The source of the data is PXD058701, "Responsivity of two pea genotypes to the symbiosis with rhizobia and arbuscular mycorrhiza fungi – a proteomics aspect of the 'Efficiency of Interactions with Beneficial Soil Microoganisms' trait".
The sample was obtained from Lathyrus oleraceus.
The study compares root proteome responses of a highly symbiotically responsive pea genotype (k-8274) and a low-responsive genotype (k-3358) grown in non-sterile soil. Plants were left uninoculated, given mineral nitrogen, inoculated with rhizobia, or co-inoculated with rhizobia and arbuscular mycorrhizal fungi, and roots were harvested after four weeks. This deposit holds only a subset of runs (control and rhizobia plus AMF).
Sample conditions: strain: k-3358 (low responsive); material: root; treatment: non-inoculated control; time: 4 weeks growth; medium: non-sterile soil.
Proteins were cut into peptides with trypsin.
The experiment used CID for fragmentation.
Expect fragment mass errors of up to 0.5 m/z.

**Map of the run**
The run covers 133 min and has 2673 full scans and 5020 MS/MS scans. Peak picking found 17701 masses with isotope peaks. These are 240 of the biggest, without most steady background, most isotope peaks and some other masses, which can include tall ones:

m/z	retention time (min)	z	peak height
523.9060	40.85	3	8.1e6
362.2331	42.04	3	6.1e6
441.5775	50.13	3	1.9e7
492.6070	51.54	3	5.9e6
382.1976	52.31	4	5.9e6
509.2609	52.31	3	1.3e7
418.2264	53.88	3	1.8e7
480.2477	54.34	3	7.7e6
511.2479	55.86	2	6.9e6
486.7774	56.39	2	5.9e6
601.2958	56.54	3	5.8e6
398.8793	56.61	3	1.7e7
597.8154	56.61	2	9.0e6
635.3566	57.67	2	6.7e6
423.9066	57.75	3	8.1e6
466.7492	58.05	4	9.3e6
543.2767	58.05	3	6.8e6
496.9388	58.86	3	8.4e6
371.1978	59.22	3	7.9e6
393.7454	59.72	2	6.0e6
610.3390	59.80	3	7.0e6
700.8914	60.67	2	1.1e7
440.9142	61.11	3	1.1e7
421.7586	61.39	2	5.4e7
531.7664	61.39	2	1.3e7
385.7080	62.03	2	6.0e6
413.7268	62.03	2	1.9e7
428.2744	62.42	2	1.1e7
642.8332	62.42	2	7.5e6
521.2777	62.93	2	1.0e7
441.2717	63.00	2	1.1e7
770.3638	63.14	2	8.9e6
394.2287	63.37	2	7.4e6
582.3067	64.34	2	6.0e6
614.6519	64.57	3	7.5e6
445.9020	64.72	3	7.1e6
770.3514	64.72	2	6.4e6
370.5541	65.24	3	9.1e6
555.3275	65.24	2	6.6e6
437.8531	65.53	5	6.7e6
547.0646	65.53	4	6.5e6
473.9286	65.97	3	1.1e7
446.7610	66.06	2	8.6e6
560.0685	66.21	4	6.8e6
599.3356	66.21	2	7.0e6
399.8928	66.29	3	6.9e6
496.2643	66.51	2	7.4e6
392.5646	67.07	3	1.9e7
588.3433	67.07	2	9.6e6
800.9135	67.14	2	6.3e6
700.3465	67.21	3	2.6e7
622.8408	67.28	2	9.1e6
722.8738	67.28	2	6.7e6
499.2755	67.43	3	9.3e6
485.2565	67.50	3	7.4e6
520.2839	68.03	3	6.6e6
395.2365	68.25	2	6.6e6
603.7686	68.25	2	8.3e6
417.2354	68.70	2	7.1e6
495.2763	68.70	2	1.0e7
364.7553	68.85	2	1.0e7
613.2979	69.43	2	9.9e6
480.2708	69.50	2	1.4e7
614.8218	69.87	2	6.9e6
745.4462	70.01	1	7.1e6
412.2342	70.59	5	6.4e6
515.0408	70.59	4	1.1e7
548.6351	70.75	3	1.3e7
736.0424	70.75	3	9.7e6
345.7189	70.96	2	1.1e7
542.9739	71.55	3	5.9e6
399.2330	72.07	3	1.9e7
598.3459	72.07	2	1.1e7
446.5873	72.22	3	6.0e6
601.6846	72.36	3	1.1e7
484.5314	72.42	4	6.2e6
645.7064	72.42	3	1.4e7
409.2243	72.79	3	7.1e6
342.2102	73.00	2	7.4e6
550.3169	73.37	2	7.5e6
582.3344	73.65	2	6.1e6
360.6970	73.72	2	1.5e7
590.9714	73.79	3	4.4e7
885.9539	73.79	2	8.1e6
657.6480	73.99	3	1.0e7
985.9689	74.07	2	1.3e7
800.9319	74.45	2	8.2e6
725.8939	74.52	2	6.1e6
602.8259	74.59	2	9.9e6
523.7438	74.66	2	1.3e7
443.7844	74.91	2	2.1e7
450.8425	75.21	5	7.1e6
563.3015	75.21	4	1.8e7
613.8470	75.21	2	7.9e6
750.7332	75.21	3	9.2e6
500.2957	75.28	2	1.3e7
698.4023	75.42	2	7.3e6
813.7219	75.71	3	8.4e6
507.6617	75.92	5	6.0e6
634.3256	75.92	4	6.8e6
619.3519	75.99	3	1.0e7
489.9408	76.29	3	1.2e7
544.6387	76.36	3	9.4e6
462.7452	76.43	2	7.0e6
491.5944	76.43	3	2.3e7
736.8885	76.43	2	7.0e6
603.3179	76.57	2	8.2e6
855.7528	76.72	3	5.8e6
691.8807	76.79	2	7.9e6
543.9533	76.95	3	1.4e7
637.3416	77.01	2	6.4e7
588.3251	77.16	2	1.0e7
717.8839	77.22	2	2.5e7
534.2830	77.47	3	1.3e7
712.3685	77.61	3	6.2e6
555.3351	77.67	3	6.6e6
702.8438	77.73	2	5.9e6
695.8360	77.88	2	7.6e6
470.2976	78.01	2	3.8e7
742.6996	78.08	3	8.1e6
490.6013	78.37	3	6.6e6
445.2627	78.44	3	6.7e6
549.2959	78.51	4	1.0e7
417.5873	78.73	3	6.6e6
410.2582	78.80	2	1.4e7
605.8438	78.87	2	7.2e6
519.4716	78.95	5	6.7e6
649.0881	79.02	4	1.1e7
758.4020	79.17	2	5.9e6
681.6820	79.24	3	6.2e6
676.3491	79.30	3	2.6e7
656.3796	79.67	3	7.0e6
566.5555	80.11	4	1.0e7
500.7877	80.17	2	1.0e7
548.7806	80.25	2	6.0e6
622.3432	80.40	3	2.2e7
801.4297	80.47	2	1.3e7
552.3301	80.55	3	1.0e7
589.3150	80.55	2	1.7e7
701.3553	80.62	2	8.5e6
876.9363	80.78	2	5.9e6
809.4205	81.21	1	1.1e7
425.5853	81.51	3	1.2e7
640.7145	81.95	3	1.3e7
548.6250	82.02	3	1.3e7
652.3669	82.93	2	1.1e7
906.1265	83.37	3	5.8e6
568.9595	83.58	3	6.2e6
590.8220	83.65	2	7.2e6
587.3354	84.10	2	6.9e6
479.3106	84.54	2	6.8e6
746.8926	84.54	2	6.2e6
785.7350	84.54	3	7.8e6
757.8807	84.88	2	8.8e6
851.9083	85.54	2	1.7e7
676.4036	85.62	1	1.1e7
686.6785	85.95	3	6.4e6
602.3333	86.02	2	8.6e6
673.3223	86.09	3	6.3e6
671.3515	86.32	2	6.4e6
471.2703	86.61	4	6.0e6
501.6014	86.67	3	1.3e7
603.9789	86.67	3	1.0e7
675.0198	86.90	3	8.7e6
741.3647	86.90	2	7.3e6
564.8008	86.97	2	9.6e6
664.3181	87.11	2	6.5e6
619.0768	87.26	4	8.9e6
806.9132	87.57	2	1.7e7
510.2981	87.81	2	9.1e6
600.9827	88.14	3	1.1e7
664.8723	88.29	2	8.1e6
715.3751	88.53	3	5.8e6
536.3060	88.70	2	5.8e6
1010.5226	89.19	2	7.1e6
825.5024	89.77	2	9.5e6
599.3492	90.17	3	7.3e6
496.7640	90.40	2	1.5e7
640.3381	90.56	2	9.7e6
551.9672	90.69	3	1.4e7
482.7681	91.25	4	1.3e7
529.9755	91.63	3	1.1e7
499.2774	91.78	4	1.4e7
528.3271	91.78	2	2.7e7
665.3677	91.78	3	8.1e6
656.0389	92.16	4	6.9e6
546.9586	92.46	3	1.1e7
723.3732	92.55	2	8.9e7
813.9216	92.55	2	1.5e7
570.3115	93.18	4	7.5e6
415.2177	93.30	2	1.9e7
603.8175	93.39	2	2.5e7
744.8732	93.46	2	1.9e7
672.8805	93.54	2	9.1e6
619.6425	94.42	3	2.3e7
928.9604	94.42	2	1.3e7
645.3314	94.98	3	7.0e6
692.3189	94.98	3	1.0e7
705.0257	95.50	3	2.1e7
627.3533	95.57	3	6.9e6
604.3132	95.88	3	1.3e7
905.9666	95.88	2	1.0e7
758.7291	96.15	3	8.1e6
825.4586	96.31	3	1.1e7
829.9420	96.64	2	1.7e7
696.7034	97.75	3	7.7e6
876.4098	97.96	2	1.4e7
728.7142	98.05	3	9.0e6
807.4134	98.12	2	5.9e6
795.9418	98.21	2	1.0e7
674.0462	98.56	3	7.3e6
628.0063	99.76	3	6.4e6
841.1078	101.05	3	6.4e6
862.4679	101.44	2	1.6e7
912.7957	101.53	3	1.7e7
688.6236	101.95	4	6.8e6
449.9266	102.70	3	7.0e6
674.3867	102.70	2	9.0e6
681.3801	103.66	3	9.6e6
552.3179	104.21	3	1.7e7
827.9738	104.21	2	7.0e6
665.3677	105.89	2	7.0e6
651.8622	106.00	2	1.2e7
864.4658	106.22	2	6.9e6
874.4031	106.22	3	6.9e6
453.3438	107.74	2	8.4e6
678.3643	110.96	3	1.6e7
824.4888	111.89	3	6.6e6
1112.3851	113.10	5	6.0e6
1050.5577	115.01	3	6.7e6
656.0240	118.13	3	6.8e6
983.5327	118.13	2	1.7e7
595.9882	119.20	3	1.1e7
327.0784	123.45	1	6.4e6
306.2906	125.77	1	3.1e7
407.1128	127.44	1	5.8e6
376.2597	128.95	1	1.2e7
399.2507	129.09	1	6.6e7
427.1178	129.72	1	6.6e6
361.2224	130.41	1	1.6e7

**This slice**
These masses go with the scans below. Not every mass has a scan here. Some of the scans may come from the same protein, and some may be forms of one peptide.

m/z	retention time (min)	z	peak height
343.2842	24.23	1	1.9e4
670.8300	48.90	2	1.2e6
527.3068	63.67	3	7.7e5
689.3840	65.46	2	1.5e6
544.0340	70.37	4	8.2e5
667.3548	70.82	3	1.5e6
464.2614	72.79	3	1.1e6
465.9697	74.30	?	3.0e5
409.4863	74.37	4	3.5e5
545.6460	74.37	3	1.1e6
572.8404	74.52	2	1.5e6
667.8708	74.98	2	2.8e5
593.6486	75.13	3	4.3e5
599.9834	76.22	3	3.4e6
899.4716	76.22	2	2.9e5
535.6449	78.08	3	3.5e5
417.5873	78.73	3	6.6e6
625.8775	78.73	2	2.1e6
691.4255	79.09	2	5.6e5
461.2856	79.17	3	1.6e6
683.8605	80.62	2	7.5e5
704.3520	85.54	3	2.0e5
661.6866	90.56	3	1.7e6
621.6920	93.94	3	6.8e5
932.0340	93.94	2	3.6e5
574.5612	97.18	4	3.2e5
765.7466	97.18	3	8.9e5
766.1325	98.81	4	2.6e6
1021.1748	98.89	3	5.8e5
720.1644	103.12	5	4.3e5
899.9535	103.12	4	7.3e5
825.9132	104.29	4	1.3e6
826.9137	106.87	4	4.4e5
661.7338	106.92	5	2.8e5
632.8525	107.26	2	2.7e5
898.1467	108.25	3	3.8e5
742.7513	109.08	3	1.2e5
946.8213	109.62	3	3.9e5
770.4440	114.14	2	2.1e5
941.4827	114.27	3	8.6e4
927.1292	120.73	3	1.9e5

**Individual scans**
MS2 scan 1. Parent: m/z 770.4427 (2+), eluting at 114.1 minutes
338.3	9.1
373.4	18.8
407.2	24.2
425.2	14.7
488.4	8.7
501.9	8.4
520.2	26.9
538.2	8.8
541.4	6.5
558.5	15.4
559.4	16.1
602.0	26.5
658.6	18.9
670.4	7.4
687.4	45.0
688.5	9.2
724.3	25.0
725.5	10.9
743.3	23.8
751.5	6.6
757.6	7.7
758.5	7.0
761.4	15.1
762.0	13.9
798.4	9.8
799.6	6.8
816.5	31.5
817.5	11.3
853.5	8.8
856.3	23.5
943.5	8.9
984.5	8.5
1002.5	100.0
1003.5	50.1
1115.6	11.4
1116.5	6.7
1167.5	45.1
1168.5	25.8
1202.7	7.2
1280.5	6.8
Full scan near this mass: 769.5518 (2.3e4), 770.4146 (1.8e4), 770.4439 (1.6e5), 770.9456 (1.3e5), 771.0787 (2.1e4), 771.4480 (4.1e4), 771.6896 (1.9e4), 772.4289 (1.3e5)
Peptide: [-17.0265]-QILSIWEKADLIK (0.99)
Protein: fructokinase (KIW84_057973, A0A9D4X4P7)
Fragment annotation: 373.4 -> y3, 488.4 -> y4, 559.4 -> y5, 687.4 -> y6, 816.5 -> y7, 1002.5 -> y8, 501.9 -> y8^2+, 1115.6 -> y9, 558.5 -> y9^2+, 1202.7 -> y10, 602.0 -> y10^2+, 658.6 -> y11^2+, 338.3 -> b3, 425.2 -> b4, 538.2 -> b5, 724.3 -> b6, 853.5 -> b7, 1167.5 -> b10, 1280.5 -> b11, 541.4 -> y5-H2O, 670.4 -> y6-NH3, 798.4 -> y7-H2O, 984.5 -> y8-H2O, 407.2 -> b4-H2O, 520.2 -> b5-H2O, 761.4 -> precursor-H2O^2+, 688.5 -> y6 13C, 725.5 -> b6 13C, 817.5 -> y7 13C, 1003.5 -> y8 13C, 1116.5 -> y9 13C, 1168.5 -> b10 13C

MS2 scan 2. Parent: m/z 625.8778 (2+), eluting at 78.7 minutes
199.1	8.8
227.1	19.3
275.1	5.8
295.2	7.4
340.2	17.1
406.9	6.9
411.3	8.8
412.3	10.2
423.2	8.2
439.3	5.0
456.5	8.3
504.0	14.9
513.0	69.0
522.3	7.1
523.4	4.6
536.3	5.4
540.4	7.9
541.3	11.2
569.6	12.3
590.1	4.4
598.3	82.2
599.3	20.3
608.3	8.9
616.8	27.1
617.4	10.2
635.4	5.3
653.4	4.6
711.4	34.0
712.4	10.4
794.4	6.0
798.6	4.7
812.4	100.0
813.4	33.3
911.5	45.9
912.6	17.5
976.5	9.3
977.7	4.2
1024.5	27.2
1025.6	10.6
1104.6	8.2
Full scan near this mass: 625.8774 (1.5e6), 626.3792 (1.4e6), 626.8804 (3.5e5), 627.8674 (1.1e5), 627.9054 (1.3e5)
Peptide: LLLVTLGEHGAK (0.99)
Protein: fructokinase (KIW84_057973, A0A9D4X4P7)
Fragment annotation: 275.1 -> y3, 412.3 -> y4, 541.3 -> y5, 598.3 -> y6, 711.4 -> y7, 812.4 -> y8, 406.9 -> y8^2+, 911.5 -> y9, 456.5 -> y9^2+, 1024.5 -> y10, 513.0 -> y10^2+, 569.6 -> y11^2+, 227.1 -> b2, 340.2 -> b3, 439.3 -> b4, 540.4 -> b5, 653.4 -> b6, 976.5 -> b9, 1104.6 -> b11, 794.4 -> y8-H2O, 504.0 -> y10-H2O^2+, 522.3 -> b5-H2O, 635.4 -> b6-H2O, 199.1 -> a2, 411.3 -> a4, 616.8 -> precursor-H2O^2+, 599.3 -> y6 13C, 712.4 -> y7 13C, 813.4 -> y8 13C, 912.6 -> y9 13C, 977.7 -> b9 13C, 1025.6 -> y10 13C

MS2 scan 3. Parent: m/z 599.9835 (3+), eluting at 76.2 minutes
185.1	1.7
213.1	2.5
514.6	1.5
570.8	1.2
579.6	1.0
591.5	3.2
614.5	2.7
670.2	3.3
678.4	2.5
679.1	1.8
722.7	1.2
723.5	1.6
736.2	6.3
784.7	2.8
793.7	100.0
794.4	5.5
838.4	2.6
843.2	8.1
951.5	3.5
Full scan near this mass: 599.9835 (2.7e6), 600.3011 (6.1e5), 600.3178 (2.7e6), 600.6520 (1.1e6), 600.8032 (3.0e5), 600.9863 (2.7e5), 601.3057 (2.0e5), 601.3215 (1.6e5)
Peptide: IVDDQSILEDEPRLR (0.99)
Protein: fructokinase (KIW84_057973, A0A9D4X4P7)
Fragment annotation: 670.2 -> y5, 614.5 -> y10^2+, 678.4 -> y11^2+, 736.2 -> y12^2+, 793.7 -> y13^2+, 843.2 -> y14^2+, 213.1 -> b2

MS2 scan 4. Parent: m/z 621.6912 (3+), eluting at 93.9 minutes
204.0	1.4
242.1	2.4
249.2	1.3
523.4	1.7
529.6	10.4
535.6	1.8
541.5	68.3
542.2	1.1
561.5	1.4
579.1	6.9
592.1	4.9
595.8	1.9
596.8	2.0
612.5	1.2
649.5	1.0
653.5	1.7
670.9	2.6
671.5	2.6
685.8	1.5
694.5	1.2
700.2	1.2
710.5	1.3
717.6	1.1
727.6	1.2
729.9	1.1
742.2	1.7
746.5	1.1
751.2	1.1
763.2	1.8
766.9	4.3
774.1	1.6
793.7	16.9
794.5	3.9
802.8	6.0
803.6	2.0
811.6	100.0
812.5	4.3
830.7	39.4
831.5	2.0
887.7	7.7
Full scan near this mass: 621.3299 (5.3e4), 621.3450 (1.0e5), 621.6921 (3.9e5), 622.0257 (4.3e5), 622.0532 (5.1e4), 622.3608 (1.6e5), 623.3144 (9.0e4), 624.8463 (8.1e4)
Peptide: GAIPALPKEEDALKLINA (0.99)
Protein: fructokinase (KIW84_057973, A0A9D4X4P7)
Fragment annotation: 671.5 -> y6, 670.9 -> y12^2+, 811.6 -> y15^2+, 541.5 -> y15^3+, 579.1 -> y16^3+, 242.1 -> b3, 830.7 -> b16^2+, 887.7 -> b17^2+, 592.1 -> b17^3+

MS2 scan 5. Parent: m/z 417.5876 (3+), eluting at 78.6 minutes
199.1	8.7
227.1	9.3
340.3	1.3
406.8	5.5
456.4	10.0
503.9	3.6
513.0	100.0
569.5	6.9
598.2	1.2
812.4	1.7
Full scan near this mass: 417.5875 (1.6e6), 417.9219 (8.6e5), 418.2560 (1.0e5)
The same neutral mass as scan 2, in a different charge state and at about the same time. Shared peaks include that scan's b2, b3, y6, y8, y8^2+, y9^2+, y10^2+ and y11^2+.
Peptide: LLLVTLGEHGAK (0.90)
Protein: fructokinase (KIW84_057973, A0A9D4X4P7)
Fragment annotation: 598.2 -> y6, 812.4 -> y8, 406.8 -> y8^2+, 456.4 -> y9^2+, 513.0 -> y10^2+, 569.5 -> y11^2+, 227.1 -> b2, 340.3 -> b3, 503.9 -> y10-H2O^2+, 199.1 -> a2

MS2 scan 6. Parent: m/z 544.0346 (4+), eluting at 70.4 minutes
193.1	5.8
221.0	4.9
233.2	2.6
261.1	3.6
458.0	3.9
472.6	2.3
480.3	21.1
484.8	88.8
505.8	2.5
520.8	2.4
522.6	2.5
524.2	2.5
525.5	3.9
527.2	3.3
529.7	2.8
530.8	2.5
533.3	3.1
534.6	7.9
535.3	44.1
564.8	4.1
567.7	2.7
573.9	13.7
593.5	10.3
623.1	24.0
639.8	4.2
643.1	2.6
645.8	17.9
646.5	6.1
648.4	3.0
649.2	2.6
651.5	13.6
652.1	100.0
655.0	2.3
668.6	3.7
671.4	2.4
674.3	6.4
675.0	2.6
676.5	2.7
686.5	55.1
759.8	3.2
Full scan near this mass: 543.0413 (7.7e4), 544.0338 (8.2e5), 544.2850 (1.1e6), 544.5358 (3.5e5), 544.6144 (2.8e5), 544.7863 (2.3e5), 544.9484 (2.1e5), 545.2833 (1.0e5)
Peptide: no reliable match

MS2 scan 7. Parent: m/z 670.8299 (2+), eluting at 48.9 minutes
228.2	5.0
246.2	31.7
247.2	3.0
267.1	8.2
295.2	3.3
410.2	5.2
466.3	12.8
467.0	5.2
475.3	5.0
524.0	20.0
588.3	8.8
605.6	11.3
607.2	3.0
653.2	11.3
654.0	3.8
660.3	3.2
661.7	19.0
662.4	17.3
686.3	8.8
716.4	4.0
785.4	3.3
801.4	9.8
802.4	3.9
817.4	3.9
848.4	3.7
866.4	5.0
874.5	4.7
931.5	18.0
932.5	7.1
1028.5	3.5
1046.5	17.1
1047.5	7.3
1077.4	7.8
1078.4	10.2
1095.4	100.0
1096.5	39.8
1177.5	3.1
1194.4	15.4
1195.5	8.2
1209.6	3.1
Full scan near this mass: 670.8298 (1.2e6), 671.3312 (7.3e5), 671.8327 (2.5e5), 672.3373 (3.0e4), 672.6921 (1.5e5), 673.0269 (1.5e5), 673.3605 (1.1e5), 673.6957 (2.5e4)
Peptide: NMNDPEPPTVVK (0.50)
Protein: Uncharacterized protein (KIW84_073529, A0A9D4VPQ8), if the peptide is right
Fragment annotation: 246.2 -> y2, 866.4 -> y8, 475.3 -> b4, 1194.4 -> b11, 848.4 -> y8-H2O, 1209.6 -> y11-NH3, 1078.4 -> b10-NH3, 1177.5 -> b11-NH3, 1095.4 -> y10 or b10, 661.7 -> precursor-H2O^2+, 1195.5 -> b11 13C

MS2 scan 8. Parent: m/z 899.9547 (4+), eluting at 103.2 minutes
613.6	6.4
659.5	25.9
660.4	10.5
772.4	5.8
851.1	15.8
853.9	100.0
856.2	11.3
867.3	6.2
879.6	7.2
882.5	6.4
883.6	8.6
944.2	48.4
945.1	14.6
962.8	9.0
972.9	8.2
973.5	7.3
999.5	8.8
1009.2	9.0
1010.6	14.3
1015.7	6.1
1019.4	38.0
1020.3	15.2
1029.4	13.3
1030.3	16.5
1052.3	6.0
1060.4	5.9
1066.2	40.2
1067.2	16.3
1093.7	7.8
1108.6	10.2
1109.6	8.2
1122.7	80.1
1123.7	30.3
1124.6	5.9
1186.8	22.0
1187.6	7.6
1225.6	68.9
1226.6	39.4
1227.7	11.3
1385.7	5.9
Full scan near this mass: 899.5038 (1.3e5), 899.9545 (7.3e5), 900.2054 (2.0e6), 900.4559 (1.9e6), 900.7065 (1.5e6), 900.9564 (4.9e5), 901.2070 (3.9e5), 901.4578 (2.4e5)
Peptide: ADGEREFMFYRNPSADMLLKPEELNLELIR (0.60)
Protein: fructokinase (KIW84_057973, A0A9D4X4P7), if the peptide is right
Fragment annotation: 999.5 -> y8, 1225.6 -> y10, 613.6 -> y10^2+, 856.2 -> y14^2+, 851.1 -> b14^2+, 944.2 -> b16^2+, 1009.2 -> b17^2+, 1066.2 -> b18^2+, 1122.7 -> b19^2+, 1186.8 -> b20^2+, 1385.7 -> b11-NH3, 1226.6 -> y10 13C

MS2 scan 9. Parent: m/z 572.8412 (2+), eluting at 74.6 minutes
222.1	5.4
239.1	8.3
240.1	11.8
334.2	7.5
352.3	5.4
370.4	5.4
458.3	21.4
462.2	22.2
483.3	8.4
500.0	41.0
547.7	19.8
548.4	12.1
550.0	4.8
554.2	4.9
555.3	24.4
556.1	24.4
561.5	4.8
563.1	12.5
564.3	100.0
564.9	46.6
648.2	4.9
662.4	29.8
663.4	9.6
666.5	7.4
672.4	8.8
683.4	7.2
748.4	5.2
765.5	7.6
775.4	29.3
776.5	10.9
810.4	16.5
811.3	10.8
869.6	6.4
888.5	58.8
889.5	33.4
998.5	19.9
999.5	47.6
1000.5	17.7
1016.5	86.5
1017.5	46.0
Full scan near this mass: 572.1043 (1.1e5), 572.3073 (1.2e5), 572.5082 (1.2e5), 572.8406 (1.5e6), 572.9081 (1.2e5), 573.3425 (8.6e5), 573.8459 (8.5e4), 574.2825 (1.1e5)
Peptide: KQILSIWEK (0.99)
Protein: fructokinase (KIW84_057973, A0A9D4X4P7)
Fragment annotation: 462.2 -> y3, 662.4 -> y5, 775.4 -> y6, 888.5 -> y7, 1016.5 -> y8, 370.4 -> b3, 483.3 -> b4, 683.4 -> b6, 869.6 -> b7, 998.5 -> b8, 239.1 -> b2-H2O, 240.1 -> b2-NH3, 352.3 -> b3-H2O, 500.0 -> b8^2+ or y8-H2O^2+, 564.3 -> precursor-H2O^2+, 663.4 -> y5 13C, 776.5 -> y6 13C, 889.5 -> y7 13C, 1017.5 -> y8 13C

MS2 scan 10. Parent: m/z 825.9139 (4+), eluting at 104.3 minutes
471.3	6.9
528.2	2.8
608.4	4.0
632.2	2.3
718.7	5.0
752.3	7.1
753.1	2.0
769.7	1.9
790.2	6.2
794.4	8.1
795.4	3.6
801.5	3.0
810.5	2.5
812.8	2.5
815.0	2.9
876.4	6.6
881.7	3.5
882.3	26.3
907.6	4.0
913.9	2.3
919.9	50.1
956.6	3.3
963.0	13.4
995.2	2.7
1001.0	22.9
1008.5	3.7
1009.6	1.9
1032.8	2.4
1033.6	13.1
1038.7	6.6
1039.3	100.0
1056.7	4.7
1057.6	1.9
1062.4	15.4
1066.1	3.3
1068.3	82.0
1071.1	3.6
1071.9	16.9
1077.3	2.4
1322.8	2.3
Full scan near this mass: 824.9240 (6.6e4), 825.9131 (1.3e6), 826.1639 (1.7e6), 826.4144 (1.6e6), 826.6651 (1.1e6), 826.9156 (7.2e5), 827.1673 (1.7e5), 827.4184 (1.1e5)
Peptide: VSDNELEFLTGSDKIDDETALTLWHPNLK (0.99)
Protein: fructokinase (KIW84_057973, A0A9D4X4P7)
Fragment annotation: 471.3 -> y4, 608.4 -> y5, 794.4 -> y6, 907.6 -> y7, 1008.5 -> y8, 632.2 -> y16^3+, 1077.3 -> y19^2+, 752.3 -> y20^3+, 919.9 -> y24^3+, 963.0 -> y25^3+, 1001.0 -> y26^3+, 1039.3 -> y27^3+, 528.2 -> b5-NH3, 1068.3 -> y28^3+ or y19-H2O^2+, 795.4 -> y6 13C, 1009.6 -> y8 13C

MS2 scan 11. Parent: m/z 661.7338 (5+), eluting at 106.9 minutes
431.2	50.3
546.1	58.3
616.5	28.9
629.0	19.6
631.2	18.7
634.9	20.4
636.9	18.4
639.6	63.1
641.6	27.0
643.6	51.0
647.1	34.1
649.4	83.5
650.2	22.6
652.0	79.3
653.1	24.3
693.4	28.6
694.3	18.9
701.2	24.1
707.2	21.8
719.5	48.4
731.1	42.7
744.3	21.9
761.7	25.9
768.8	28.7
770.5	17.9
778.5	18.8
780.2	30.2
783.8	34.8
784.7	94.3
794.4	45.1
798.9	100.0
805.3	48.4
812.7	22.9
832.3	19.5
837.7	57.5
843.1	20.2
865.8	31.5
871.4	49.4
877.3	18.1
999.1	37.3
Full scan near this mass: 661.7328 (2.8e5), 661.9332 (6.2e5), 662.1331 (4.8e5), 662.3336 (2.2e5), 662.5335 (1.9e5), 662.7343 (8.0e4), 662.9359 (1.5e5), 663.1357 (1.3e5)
Peptide: LGDDEFGHMLAGILKENGVKTDGITFDQGAR (0.90)
Protein: fructokinase (KIW84_057973, A0A9D4X4P7)
Fragment annotation: 431.2 -> y4, 693.4 -> y6, 794.4 -> y7, 707.2 -> y20^3+, 731.1 -> y21^3+, 768.8 -> y22^3+, 871.4 -> b8, 999.1 -> b19^2+

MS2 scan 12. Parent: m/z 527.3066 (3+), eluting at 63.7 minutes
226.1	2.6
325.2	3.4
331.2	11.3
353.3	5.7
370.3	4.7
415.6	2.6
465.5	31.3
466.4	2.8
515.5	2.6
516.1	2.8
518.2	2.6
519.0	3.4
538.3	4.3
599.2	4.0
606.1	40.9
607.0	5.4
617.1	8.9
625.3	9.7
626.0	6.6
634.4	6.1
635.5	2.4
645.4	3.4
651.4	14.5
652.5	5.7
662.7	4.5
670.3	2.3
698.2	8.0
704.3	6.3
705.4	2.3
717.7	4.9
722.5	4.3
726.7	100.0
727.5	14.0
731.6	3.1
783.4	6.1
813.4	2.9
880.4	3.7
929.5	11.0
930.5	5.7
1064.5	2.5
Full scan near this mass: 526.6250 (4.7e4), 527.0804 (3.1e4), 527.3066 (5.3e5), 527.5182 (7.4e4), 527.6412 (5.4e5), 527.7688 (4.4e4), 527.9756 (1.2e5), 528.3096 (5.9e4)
Peptide: KGAIPALPKEEDALK (0.99)
Protein: fructokinase (KIW84_057973, A0A9D4X4P7)
Fragment annotation: 331.2 -> y3, 704.3 -> y6, 929.5 -> y8, 465.5 -> y8^2+, 606.1 -> y11^2+, 726.7 -> y14^2+, 370.3 -> b4, 538.3 -> b6, 651.4 -> b7, 625.3 -> b12^2+, 617.1 -> b12-NH3^2+, 652.5 -> b7 13C, 705.4 -> y6 13C, 930.5 -> y8 13C

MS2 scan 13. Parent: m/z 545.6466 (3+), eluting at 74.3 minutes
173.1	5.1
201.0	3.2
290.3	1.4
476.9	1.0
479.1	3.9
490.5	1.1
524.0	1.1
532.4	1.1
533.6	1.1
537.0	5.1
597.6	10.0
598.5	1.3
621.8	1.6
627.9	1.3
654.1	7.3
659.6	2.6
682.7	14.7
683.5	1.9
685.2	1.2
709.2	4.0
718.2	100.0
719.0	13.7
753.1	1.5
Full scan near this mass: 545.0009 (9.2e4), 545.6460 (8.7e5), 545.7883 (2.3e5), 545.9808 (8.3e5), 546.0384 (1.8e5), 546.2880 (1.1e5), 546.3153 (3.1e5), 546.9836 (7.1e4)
Peptide: SIAGIITERDYLRK (0.90)
Protein: CBS domain-containing protein cbsx3 (KIW84_021576, A0A9D5B9J6)
Fragment annotation: 597.6 -> y9^2+, 654.1 -> y10^2+, 682.7 -> y11^2+, 718.2 -> y12^2+, 479.1 -> y12^3+, 201.0 -> b2, 709.2 -> y12-H2O^2+, 173.1 -> a2

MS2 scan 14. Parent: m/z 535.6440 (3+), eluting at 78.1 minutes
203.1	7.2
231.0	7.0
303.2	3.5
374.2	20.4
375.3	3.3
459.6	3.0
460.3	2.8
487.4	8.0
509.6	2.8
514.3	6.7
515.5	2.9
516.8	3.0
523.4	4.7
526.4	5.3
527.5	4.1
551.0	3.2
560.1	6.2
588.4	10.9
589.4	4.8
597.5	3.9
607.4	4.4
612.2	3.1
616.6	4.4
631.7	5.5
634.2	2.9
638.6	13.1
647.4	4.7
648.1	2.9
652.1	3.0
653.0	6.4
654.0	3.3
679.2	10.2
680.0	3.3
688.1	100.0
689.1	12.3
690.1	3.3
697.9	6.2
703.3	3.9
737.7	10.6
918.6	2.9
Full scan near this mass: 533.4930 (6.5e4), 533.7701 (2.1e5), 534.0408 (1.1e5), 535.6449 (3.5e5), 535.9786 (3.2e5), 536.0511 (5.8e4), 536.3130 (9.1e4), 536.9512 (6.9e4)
Peptide: MVVSKPLYVTLAQR (0.99)
Protein: Polyadenylate-binding protein (KIW84_073253, A0A9D4VN47)
Fragment annotation: 303.2 -> y2, 374.2 -> y3, 487.4 -> y4, 588.4 -> y5, 638.6 -> y11^2+, 688.1 -> y12^2+, 737.7 -> y13^2+, 231.0 -> b2, 918.6 -> b8, 509.6 -> b9^2+, 560.1 -> b10^2+, 616.6 -> b11^2+, 652.1 -> b12^2+, 679.2 -> y12-H2O^2+, 203.1 -> a2, 375.3 -> y3 13C, 589.4 -> y5 13C

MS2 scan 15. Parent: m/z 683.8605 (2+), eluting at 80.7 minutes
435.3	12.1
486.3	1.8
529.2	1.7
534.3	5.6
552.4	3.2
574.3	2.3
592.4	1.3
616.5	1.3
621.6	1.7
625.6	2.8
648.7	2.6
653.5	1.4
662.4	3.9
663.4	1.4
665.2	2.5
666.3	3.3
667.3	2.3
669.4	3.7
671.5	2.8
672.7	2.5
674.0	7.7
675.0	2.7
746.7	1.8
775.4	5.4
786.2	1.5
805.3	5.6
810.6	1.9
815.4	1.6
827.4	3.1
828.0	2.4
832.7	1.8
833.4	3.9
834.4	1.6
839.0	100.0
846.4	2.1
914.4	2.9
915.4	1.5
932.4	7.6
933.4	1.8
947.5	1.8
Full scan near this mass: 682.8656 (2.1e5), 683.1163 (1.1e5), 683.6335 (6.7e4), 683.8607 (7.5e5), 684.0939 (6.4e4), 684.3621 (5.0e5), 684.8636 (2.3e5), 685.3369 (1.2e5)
Peptide: SGFQTALQVPYR (0.99)
Protein: AB hydrolase-1 domain-containing protein (KIW84_072910, A0A9D4VPF1)
Fragment annotation: 435.3 -> y3, 534.3 -> y4, 662.4 -> y5, 775.4 -> y6, 846.4 -> y7, 833.4 -> b8, 932.4 -> b9, 574.3 -> b6-H2O, 914.4 -> b9-H2O, 663.4 -> y5 13C, 834.4 -> b8 13C, 933.4 -> b9 13C

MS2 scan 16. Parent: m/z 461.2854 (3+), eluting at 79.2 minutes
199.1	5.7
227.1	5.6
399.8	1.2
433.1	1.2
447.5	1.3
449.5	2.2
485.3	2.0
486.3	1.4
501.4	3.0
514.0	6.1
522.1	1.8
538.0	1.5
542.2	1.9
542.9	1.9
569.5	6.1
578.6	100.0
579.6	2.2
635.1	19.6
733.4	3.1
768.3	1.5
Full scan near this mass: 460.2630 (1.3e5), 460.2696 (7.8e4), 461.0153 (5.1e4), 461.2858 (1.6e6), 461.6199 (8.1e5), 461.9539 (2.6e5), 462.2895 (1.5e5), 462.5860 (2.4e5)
Peptide: ILEEVALIPTKR (0.99)
Protein: 40S ribosomal protein S17 (KIW84_010967, A0A9D4YMK1)
Fragment annotation: 501.4 -> y4, 449.5 -> y8^2+, 514.0 -> y9^2+, 578.6 -> y10^2+, 635.1 -> y11^2+, 227.1 -> b2, 569.5 -> y10-H2O^2+, 199.1 -> a2

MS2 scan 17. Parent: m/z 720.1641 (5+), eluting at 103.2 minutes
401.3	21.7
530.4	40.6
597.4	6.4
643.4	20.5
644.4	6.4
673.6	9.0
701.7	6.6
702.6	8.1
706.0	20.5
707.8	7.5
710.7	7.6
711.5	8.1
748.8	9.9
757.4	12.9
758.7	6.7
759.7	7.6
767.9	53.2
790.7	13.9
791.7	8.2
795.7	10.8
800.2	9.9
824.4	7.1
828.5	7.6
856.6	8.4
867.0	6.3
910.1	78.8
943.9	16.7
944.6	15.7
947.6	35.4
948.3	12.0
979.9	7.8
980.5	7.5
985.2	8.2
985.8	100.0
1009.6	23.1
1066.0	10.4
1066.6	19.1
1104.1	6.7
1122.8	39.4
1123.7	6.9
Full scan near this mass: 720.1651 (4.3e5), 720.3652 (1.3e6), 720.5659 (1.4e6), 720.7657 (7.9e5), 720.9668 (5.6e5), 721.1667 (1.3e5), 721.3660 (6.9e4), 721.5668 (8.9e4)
Peptide: ADGEREFMFYRNPSADMLLKPEELNLELIR (0.99)
Protein: fructokinase (KIW84_057973, A0A9D4X4P7)
Fragment annotation: 401.3 -> y3, 530.4 -> y4, 643.4 -> y5, 757.4 -> y6, 790.7 -> y13^2+, 980.5 -> y24^3+, 943.9 -> b16^2+, 1009.6 -> b17^2+, 673.6 -> b17^3+, 1066.0 -> b18^2+, 1122.8 -> b19^2+, 748.8 -> b19^3+, 867.0 -> b22^3+, 910.1 -> b23^3+, 947.6 -> b24^3+, 985.8 -> b25^3+, 1104.1 -> b28^3+, 644.4 -> y5 13C

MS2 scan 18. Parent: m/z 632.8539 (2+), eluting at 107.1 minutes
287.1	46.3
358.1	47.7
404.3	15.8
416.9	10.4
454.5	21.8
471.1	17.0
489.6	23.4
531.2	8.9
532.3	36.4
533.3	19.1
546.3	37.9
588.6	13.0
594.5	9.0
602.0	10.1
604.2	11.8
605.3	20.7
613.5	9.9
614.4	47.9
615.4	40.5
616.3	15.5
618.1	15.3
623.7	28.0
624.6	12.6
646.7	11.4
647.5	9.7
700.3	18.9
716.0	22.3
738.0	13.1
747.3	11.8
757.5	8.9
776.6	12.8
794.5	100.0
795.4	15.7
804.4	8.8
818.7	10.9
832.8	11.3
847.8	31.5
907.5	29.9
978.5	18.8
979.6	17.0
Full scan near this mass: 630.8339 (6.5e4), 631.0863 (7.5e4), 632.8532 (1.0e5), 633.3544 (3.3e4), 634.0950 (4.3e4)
Peptide: [+42.0106]-MLAIFDKSVAK (0.99)
Protein: DUF3700 domain-containing protein (KIW84_065526, A0A9D5AAI0)
Fragment annotation: 404.3 -> y4, 532.3 -> y5, 794.5 -> y7, 907.5 -> y8, 454.5 -> y8^2+, 978.5 -> y9, 546.3 -> y10^2+, 287.1 -> b2, 358.1 -> b3, 471.1 -> b4, 618.1 -> b5, 623.7 -> precursor-H2O^2+, 795.4 -> y7 13C

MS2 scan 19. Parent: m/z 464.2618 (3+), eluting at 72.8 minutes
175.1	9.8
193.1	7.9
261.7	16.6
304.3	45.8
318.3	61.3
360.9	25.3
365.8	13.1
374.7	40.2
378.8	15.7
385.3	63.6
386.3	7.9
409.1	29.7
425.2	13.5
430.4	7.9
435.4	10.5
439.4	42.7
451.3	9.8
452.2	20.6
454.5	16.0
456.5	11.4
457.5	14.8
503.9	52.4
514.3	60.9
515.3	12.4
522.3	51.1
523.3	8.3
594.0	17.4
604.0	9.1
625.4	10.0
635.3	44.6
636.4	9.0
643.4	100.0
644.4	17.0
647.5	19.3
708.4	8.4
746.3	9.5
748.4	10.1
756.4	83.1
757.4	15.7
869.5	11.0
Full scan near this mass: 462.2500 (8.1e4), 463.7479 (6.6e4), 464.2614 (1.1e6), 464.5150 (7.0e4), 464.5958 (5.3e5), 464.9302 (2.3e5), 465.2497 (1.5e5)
Peptide: PSSHLLLEEPIR (0.99)
Protein: Pyruvate kinase (KIW84_062138, A0A9D4W506)
Fragment annotation: 175.1 -> y1, 385.3 -> y3, 193.1 -> y3^2+, 514.3 -> y4, 643.4 -> y5, 756.4 -> y6, 378.8 -> y6^2+, 869.5 -> y7, 435.4 -> y7^2+, 604.0 -> y10^2+, 647.5 -> y11^2+, 409.1 -> b4, 522.3 -> b5, 261.7 -> b5^2+, 635.3 -> b6, 318.3 -> b6^2+, 748.4 -> b7, 374.7 -> b7^2+, 439.4 -> b8^2+, 503.9 -> b9^2+, 625.4 -> y5-H2O, 365.8 -> b7-H2O^2+, 430.4 -> b8-H2O^2+, 386.3 -> y3 13C, 515.3 -> y4 13C, 523.3 -> b5 13C, 636.4 -> b6 13C, 644.4 -> y5 13C, 757.4 -> y6 13C

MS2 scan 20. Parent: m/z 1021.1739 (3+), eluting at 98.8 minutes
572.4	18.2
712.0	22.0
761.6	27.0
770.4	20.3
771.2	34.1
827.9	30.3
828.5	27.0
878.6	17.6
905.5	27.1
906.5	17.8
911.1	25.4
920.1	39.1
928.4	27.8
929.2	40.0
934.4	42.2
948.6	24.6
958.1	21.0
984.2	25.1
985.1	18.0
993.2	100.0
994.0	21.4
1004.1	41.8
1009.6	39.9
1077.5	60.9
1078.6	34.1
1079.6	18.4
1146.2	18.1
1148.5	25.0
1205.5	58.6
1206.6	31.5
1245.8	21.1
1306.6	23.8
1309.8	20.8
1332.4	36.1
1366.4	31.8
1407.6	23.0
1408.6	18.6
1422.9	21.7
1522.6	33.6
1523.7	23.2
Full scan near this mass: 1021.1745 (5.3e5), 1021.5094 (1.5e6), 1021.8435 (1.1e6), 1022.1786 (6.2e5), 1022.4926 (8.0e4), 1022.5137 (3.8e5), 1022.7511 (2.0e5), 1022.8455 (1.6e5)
Peptide: NFHGTVDAFHVNTVDTTGAGDSFVGALLAK (0.90)
Protein: fructokinase (KIW84_057973, A0A9D4X4P7)
Fragment annotation: 572.4 -> y6, 905.5 -> y9, 1077.5 -> y11, 1148.5 -> y12, 1205.5 -> y13, 1306.6 -> y14, 1407.6 -> y15, 1146.2 -> y23^2+, 1332.4 -> y27^2+, 934.4 -> y28^3+, 771.2 -> b7, 770.4 -> b14^2+, 827.9 -> b15^2+, 878.6 -> b16^2+, 929.2 -> b17^2+, 993.2 -> b19^2+, 1245.8 -> b24^2+, 1309.8 -> b26^2+, 1366.4 -> b27^2+, 911.1 -> b27^3+, 1422.9 -> b28^2+, 1522.6 -> y16 or b14-NH3, 906.5 -> y9 13C, 1078.6 -> y11 13C, 1206.6 -> y13 13C, 1408.6 -> y15 13C

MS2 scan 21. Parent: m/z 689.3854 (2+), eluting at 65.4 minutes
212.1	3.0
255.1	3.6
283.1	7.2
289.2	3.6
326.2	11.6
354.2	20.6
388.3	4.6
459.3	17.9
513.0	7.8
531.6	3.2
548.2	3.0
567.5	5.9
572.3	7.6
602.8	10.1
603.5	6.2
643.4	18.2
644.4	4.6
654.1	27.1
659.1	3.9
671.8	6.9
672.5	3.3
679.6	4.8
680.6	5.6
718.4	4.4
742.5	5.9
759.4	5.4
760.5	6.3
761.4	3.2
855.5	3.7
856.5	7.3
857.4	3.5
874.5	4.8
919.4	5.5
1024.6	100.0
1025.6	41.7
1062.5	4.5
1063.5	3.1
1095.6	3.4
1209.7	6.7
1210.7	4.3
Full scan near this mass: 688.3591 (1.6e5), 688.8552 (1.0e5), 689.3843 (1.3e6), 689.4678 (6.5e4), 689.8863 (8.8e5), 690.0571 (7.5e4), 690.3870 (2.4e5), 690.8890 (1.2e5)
Peptide: APGGAPANVAIAVNR (0.99)
Protein: fructokinase (KIW84_057973, A0A9D4X4P7)
Fragment annotation: 289.2 -> y2, 388.3 -> y3, 459.3 -> y4, 572.3 -> y5, 643.4 -> y6, 742.5 -> y7, 856.5 -> y8, 1024.6 -> y10, 513.0 -> y10^2+, 1095.6 -> y11, 1209.7 -> y13, 654.1 -> y14^2+, 283.1 -> b4, 354.2 -> b5, 919.4 -> b11, 718.4 -> b9-NH3, 255.1 -> a4, 326.2 -> a5, 644.4 -> y6 13C, 857.4 -> y8 13C, 1025.6 -> y10 13C, 1210.7 -> y13 13C

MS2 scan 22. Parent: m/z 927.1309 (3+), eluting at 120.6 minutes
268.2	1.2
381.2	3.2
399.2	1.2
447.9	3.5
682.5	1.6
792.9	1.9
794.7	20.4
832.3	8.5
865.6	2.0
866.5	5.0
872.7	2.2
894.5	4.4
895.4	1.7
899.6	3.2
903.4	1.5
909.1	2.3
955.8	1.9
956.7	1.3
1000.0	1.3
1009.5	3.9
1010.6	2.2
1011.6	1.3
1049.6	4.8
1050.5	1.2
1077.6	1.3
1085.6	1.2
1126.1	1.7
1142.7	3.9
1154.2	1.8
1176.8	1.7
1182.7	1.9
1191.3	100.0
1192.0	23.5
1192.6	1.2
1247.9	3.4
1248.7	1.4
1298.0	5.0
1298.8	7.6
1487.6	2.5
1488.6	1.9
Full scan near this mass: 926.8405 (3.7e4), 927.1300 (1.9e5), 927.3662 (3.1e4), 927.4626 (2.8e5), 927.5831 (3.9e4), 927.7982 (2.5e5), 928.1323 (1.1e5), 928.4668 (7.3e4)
Peptide: AITLPGEGEIMDLMEVADPDAVHTVR (0.90)
Protein: Puromycin-sensitive aminopeptidase (KIW84_070865, A0A9D4ZV57)
Fragment annotation: 894.5 -> y8, 447.9 -> y8^2+, 1009.5 -> y9, 1142.7 -> y21^2+, 1191.3 -> y22^2+, 794.7 -> y22^3+, 1247.9 -> y23^2+, 832.3 -> y23^3+, 1298.0 -> y24^2+, 381.2 -> b4-H2O, 895.4 -> y8 13C, 1010.6 -> y9 13C

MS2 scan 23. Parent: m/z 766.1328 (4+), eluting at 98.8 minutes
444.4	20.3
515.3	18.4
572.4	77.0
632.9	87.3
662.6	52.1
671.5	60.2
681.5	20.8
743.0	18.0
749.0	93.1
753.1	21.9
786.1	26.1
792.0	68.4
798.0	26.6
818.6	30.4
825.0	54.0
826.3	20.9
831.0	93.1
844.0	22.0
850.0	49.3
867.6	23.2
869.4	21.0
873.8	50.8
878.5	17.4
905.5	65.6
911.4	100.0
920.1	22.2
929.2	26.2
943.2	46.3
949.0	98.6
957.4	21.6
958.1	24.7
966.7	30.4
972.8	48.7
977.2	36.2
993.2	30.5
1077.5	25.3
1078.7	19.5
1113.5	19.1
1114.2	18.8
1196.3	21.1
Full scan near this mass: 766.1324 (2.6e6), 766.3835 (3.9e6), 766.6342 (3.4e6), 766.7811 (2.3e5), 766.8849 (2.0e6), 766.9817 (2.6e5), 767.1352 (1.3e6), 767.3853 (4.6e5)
The same neutral mass as scan 20, at another charge and at about the same time. Recurring here: that scan's b16^2+, b17^2+, b19^2+, b27^3+, y6, y9 and y11.
Peptide: NFHGTVDAFHVNTVDTTGAGDSFVGALLAK (0.99)
Protein: fructokinase (KIW84_057973, A0A9D4X4P7)
Fragment annotation: 444.4 -> y4, 515.3 -> y5, 572.4 -> y6, 671.5 -> y7, 818.6 -> y8, 905.5 -> y9, 1077.5 -> y11, 878.5 -> b16^2+, 929.2 -> b17^2+, 957.4 -> b18^2+, 993.2 -> b19^2+, 662.6 -> b19^3+, 681.5 -> b20^3+, 749.0 -> b22^3+, 1196.3 -> b23^2+, 798.0 -> b23^3+, 831.0 -> b24^3+, 850.0 -> b25^3+, 873.8 -> b26^3+, 911.4 -> b27^3+, 972.8 -> b29^3+, 753.1 -> y16-H2O^2+, 920.1 -> b17-H2O^2+, 1113.5 -> b22-H2O^2+, 869.4 -> b16-H2O^2+ or y26^3+

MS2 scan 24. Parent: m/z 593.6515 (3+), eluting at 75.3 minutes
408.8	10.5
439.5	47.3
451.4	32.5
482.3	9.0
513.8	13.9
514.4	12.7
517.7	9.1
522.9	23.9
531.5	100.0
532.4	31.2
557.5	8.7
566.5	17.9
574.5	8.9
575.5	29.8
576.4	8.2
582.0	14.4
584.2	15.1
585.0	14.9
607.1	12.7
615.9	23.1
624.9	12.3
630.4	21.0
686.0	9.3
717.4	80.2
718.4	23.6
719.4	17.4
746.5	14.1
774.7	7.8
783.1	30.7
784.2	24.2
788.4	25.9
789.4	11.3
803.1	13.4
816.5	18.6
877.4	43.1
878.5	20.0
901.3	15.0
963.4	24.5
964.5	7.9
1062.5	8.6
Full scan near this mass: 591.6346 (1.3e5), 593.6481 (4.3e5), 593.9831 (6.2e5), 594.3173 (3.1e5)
Peptide: VLDKDSTGFVSVNELR (0.90)
Protein: Calcium-binding protein cml13 (KIW84_025253, A0A9D5B8R2)
Fragment annotation: 630.4 -> y5, 717.4 -> y6, 1062.5 -> b10, 575.5 -> b11^2+, 624.9 -> b12^2+, 746.5 -> b14^2+, 803.1 -> b15^2+, 774.7 -> y14-H2O^2+, 566.5 -> b11-H2O^2+, 615.9 -> b12-H2O^2+, 408.8 -> b8^2+ or y7^2+, 482.3 -> b9^2+ or y8^2+, 522.9 -> b10-H2O^2+ or y14^3+, 531.5 -> y4 or b10^2+, 816.5 -> y7 or b8, 963.4 -> b9 or y8, 718.4 -> y6 13C

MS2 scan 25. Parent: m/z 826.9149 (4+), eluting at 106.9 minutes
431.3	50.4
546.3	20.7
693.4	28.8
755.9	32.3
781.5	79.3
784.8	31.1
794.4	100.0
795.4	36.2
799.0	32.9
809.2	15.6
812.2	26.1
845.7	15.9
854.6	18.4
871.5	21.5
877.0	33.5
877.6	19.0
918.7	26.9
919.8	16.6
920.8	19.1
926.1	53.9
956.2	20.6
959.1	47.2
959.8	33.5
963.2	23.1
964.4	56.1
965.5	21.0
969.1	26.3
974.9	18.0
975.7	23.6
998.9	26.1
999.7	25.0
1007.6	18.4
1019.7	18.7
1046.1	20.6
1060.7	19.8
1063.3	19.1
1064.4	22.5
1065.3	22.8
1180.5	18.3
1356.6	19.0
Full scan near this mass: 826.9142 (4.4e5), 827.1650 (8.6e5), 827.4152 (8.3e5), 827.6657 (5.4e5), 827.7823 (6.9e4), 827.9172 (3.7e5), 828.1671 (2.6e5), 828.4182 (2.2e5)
The same neutral mass as scan 11, at another charge and at about the same time. Recurring here: that scan's b8, b19^2+, y4, y6 and y7.
Peptide: LGDDEFGHMLAGILKENGVKTDGITFDQGAR (0.99)
Protein: fructokinase (KIW84_057973, A0A9D4X4P7)
Fragment annotation: 431.3 -> y4, 546.3 -> y5, 693.4 -> y6, 794.4 -> y7, 964.4 -> y9, 1180.5 -> y11, 854.6 -> y16^2+, 918.7 -> y17^2+, 974.9 -> y18^2+, 812.2 -> y23^3+, 877.0 -> y25^3+, 926.1 -> y26^3+, 969.1 -> y27^3+, 1007.6 -> y28^3+, 871.5 -> b8, 1356.6 -> b13, 998.9 -> b19^2+, 1063.3 -> b20^2+, 959.1 -> b27^3+, 845.7 -> y16-H2O^2+, 920.8 -> b26^3+ or b17^2+, 795.4 -> y7 13C, 965.5 -> y9 13C

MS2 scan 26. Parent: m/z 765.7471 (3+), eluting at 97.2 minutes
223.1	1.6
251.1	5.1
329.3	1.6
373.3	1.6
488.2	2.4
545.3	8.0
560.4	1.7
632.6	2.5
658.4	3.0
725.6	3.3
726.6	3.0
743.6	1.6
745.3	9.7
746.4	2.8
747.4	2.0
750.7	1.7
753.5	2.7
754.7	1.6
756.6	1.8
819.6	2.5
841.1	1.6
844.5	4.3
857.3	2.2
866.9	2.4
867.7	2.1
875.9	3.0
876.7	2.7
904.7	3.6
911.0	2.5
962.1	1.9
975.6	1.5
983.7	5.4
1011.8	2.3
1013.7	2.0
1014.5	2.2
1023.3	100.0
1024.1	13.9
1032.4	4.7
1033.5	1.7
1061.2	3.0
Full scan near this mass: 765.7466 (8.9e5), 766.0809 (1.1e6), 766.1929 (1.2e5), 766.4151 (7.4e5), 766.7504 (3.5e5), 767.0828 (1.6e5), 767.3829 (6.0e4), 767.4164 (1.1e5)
Peptide: HIPVISDKEMLGMVSIGDVVR (0.99)
Protein: CBS domain-containing protein cbsx3 (KIW84_021576, A0A9D5B9J6)
Fragment annotation: 488.2 -> y4, 545.3 -> y5, 658.4 -> y6, 745.3 -> y7, 844.5 -> y8, 1032.4 -> y10, 1023.3 -> y19^2+, 251.1 -> b2, 819.6 -> b15^2+, 875.9 -> b16^2+, 904.7 -> b17^2+, 1011.8 -> b19^2+, 1061.2 -> b20^2+, 746.4 -> y7 13C, 1033.5 -> y10 13C

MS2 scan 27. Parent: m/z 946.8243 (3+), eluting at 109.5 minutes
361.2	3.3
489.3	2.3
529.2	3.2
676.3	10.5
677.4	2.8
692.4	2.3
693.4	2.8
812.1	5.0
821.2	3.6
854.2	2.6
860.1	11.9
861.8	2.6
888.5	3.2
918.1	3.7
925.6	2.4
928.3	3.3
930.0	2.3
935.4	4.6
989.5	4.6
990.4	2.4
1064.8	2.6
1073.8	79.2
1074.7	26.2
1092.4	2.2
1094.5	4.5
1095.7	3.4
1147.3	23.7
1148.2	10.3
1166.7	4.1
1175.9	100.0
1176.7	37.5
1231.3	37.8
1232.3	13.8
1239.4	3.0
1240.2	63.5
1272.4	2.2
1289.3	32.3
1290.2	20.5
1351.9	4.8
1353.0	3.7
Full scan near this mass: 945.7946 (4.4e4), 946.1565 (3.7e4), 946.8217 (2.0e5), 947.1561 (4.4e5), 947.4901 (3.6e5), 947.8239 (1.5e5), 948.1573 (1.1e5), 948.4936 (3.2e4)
Peptide: FNVQGFPTILVFGADKDTPVPYEGAR (0.90)
Protein: protein disulfide-isomerase (KIW84_020884, A0A9D4Y8K6)
Fragment annotation: 692.4 -> y6, 888.5 -> y8, 989.5 -> y9, 812.1 -> y15^2+, 918.1 -> y17^2+, 1073.8 -> y20^2+, 1147.3 -> y21^2+, 1175.9 -> y22^2+, 1289.3 -> y24^2+, 860.1 -> y24^3+, 361.2 -> b3, 489.3 -> b4, 693.4 -> b6, 925.6 -> b17^2+, 1166.7 -> y22-H2O^2+, 529.2 -> b5-NH3, 676.3 -> b6-NH3, 677.4 -> b6-NH3 13C, 990.4 -> y9 13C

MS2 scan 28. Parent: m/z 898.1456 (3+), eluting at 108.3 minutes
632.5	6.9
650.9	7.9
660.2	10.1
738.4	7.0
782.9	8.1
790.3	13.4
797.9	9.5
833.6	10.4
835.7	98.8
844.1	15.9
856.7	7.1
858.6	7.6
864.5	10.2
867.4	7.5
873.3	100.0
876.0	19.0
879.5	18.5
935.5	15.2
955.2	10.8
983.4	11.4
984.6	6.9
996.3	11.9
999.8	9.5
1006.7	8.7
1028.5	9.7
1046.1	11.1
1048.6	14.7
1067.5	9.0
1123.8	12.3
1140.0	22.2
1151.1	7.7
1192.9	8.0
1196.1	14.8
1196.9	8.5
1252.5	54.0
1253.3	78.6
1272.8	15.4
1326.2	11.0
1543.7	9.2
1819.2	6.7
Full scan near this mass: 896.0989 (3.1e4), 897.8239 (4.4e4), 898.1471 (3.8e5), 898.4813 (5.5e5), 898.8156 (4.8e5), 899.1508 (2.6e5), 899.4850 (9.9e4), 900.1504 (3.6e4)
Peptide: not identified

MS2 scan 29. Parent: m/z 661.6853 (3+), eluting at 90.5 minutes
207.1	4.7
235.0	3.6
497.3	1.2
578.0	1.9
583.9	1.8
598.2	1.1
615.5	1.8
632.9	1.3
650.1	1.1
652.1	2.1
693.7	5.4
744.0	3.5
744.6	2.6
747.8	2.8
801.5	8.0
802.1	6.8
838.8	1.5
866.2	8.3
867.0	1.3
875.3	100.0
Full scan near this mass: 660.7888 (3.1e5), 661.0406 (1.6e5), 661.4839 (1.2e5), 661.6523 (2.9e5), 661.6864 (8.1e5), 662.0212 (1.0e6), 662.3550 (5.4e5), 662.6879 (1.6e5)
Peptide: no confident match

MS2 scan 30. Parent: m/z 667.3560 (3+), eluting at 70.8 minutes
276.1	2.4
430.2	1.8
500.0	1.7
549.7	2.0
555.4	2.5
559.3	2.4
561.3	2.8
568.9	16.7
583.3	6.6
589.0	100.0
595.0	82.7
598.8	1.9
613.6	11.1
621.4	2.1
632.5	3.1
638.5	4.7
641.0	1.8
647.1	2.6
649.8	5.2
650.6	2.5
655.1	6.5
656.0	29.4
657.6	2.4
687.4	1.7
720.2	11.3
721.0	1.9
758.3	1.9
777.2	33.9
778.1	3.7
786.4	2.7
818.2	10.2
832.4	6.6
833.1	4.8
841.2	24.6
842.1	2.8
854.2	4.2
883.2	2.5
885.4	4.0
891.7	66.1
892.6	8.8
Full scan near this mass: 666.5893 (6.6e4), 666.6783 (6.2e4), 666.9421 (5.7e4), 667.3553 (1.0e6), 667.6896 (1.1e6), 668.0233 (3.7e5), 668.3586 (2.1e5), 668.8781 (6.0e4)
Peptide: SMTQNNVGALVVVKPGEEK (0.99)
Protein: CBS domain-containing protein cbsx3 (KIW84_021576, A0A9D5B9J6)
Fragment annotation: 276.1 -> y2, 559.3 -> y5, 687.4 -> y6, 786.4 -> y7, 613.6 -> y12^2+, 720.2 -> y14^2+, 777.2 -> y15^2+, 841.2 -> y16^2+, 891.7 -> y17^2+, 595.0 -> y17^3+, 832.4 -> b8, 657.6 -> b13^2+

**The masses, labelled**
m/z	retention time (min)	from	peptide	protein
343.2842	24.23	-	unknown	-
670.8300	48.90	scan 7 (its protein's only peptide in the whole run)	NMNDPEPPTVVK (uncertain)	Uncharacterized protein (A0A9D4VPQ8), if the peptide is right (rests on one peptide)
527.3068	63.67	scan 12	KGAIPALPKEEDALK	fructokinase (A0A9D4X4P7)
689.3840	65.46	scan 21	APGGAPANVAIAVNR	fructokinase (A0A9D4X4P7)
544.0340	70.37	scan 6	unknown	-
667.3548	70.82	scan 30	SMTQNNVGALVVVKPGEEK	CBS domain-containing protein cbsx3 (A0A9D5B9J6)
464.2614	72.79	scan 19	PSSHLLLEEPIR	Pyruvate kinase (A0A9D4W506)
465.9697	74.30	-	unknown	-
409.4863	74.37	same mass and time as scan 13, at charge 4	SIAGIITERDYLRK	CBS domain-containing protein cbsx3 (A0A9D5B9J6)
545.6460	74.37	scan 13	SIAGIITERDYLRK	CBS domain-containing protein cbsx3 (A0A9D5B9J6)
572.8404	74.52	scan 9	KQILSIWEK	fructokinase (A0A9D4X4P7)
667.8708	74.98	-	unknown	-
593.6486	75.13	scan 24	VLDKDSTGFVSVNELR	Calcium-binding protein cml13 (A0A9D5B8R2)
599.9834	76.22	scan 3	IVDDQSILEDEPRLR	fructokinase (A0A9D4X4P7)
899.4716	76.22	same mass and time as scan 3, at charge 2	IVDDQSILEDEPRLR	fructokinase (A0A9D4X4P7)
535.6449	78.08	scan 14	MVVSKPLYVTLAQR	Polyadenylate-binding protein (A0A9D4VN47)
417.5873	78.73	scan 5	LLLVTLGEHGAK	fructokinase (A0A9D4X4P7)
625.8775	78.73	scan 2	LLLVTLGEHGAK	fructokinase (A0A9D4X4P7)
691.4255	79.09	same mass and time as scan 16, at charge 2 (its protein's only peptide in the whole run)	ILEEVALIPTKR	40S ribosomal protein S17 (A0A9D4YMK1) (rests on one peptide)
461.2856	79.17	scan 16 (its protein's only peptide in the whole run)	ILEEVALIPTKR	40S ribosomal protein S17 (A0A9D4YMK1) (rests on one peptide)
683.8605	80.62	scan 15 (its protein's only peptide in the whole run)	SGFQTALQVPYR	AB hydrolase-1 domain-containing protein (A0A9D4VPF1) (rests on one peptide)
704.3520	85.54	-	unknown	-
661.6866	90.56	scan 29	unknown	-
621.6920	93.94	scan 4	GAIPALPKEEDALKLINA	fructokinase (A0A9D4X4P7)
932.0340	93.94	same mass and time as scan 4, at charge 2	GAIPALPKEEDALKLINA	fructokinase (A0A9D4X4P7)
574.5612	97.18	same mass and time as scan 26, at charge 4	HIPVISDKEMLGMVSIGDVVR	CBS domain-containing protein cbsx3 (A0A9D5B9J6)
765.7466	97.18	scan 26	HIPVISDKEMLGMVSIGDVVR	CBS domain-containing protein cbsx3 (A0A9D5B9J6)
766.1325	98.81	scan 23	NFHGTVDAFHVNTVDTTGAGDSFVGALLAK	fructokinase (A0A9D4X4P7)
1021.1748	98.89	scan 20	NFHGTVDAFHVNTVDTTGAGDSFVGALLAK	fructokinase (A0A9D4X4P7)
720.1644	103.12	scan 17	ADGEREFMFYRNPSADMLLKPEELNLELIR	fructokinase (A0A9D4X4P7)
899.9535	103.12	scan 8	ADGEREFMFYRNPSADMLLKPEELNLELIR (uncertain)	fructokinase (A0A9D4X4P7), if the peptide is right
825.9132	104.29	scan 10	VSDNELEFLTGSDKIDDETALTLWHPNLK	fructokinase (A0A9D4X4P7)
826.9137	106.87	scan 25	LGDDEFGHMLAGILKENGVKTDGITFDQGAR	fructokinase (A0A9D4X4P7)
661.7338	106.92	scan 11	LGDDEFGHMLAGILKENGVKTDGITFDQGAR	fructokinase (A0A9D4X4P7)
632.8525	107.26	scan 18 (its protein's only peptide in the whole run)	[+42.0106]-MLAIFDKSVAK	DUF3700 domain-containing protein (A0A9D5AAI0) (rests on one peptide)
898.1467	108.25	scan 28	unknown	-
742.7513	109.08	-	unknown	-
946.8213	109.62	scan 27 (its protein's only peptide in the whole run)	FNVQGFPTILVFGADKDTPVPYEGAR	protein disulfide-isomerase (A0A9D4Y8K6) (rests on one peptide)
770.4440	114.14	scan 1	[-17.0265]-QILSIWEKADLIK	fructokinase (A0A9D4X4P7)
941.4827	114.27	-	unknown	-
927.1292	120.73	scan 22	AITLPGEGEIMDLMEVADPDAVHTVR	Puromycin-sensitive aminopeptidase (A0A9D4ZV57)

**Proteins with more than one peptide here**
- Scans 1, 2, 3, 4, 5, 9, 10, 11, 12, 17, 20, 21, 23 and 25: 11 peptides of fructokinase (KIW84_057973, A0A9D4X4P7). These scans cover residues 43-57, 68-98, 108-137, 191-245, 250-294 and 311-329 of its 329 residues. Scan 8 may belong here too.
- Scans 13, 26 and 30: 3 peptides of CBS domain-containing protein cbsx3 (KIW84_021576, A0A9D5B9J6). These scans cover residues 86-118 and 164-184 of its 205 residues.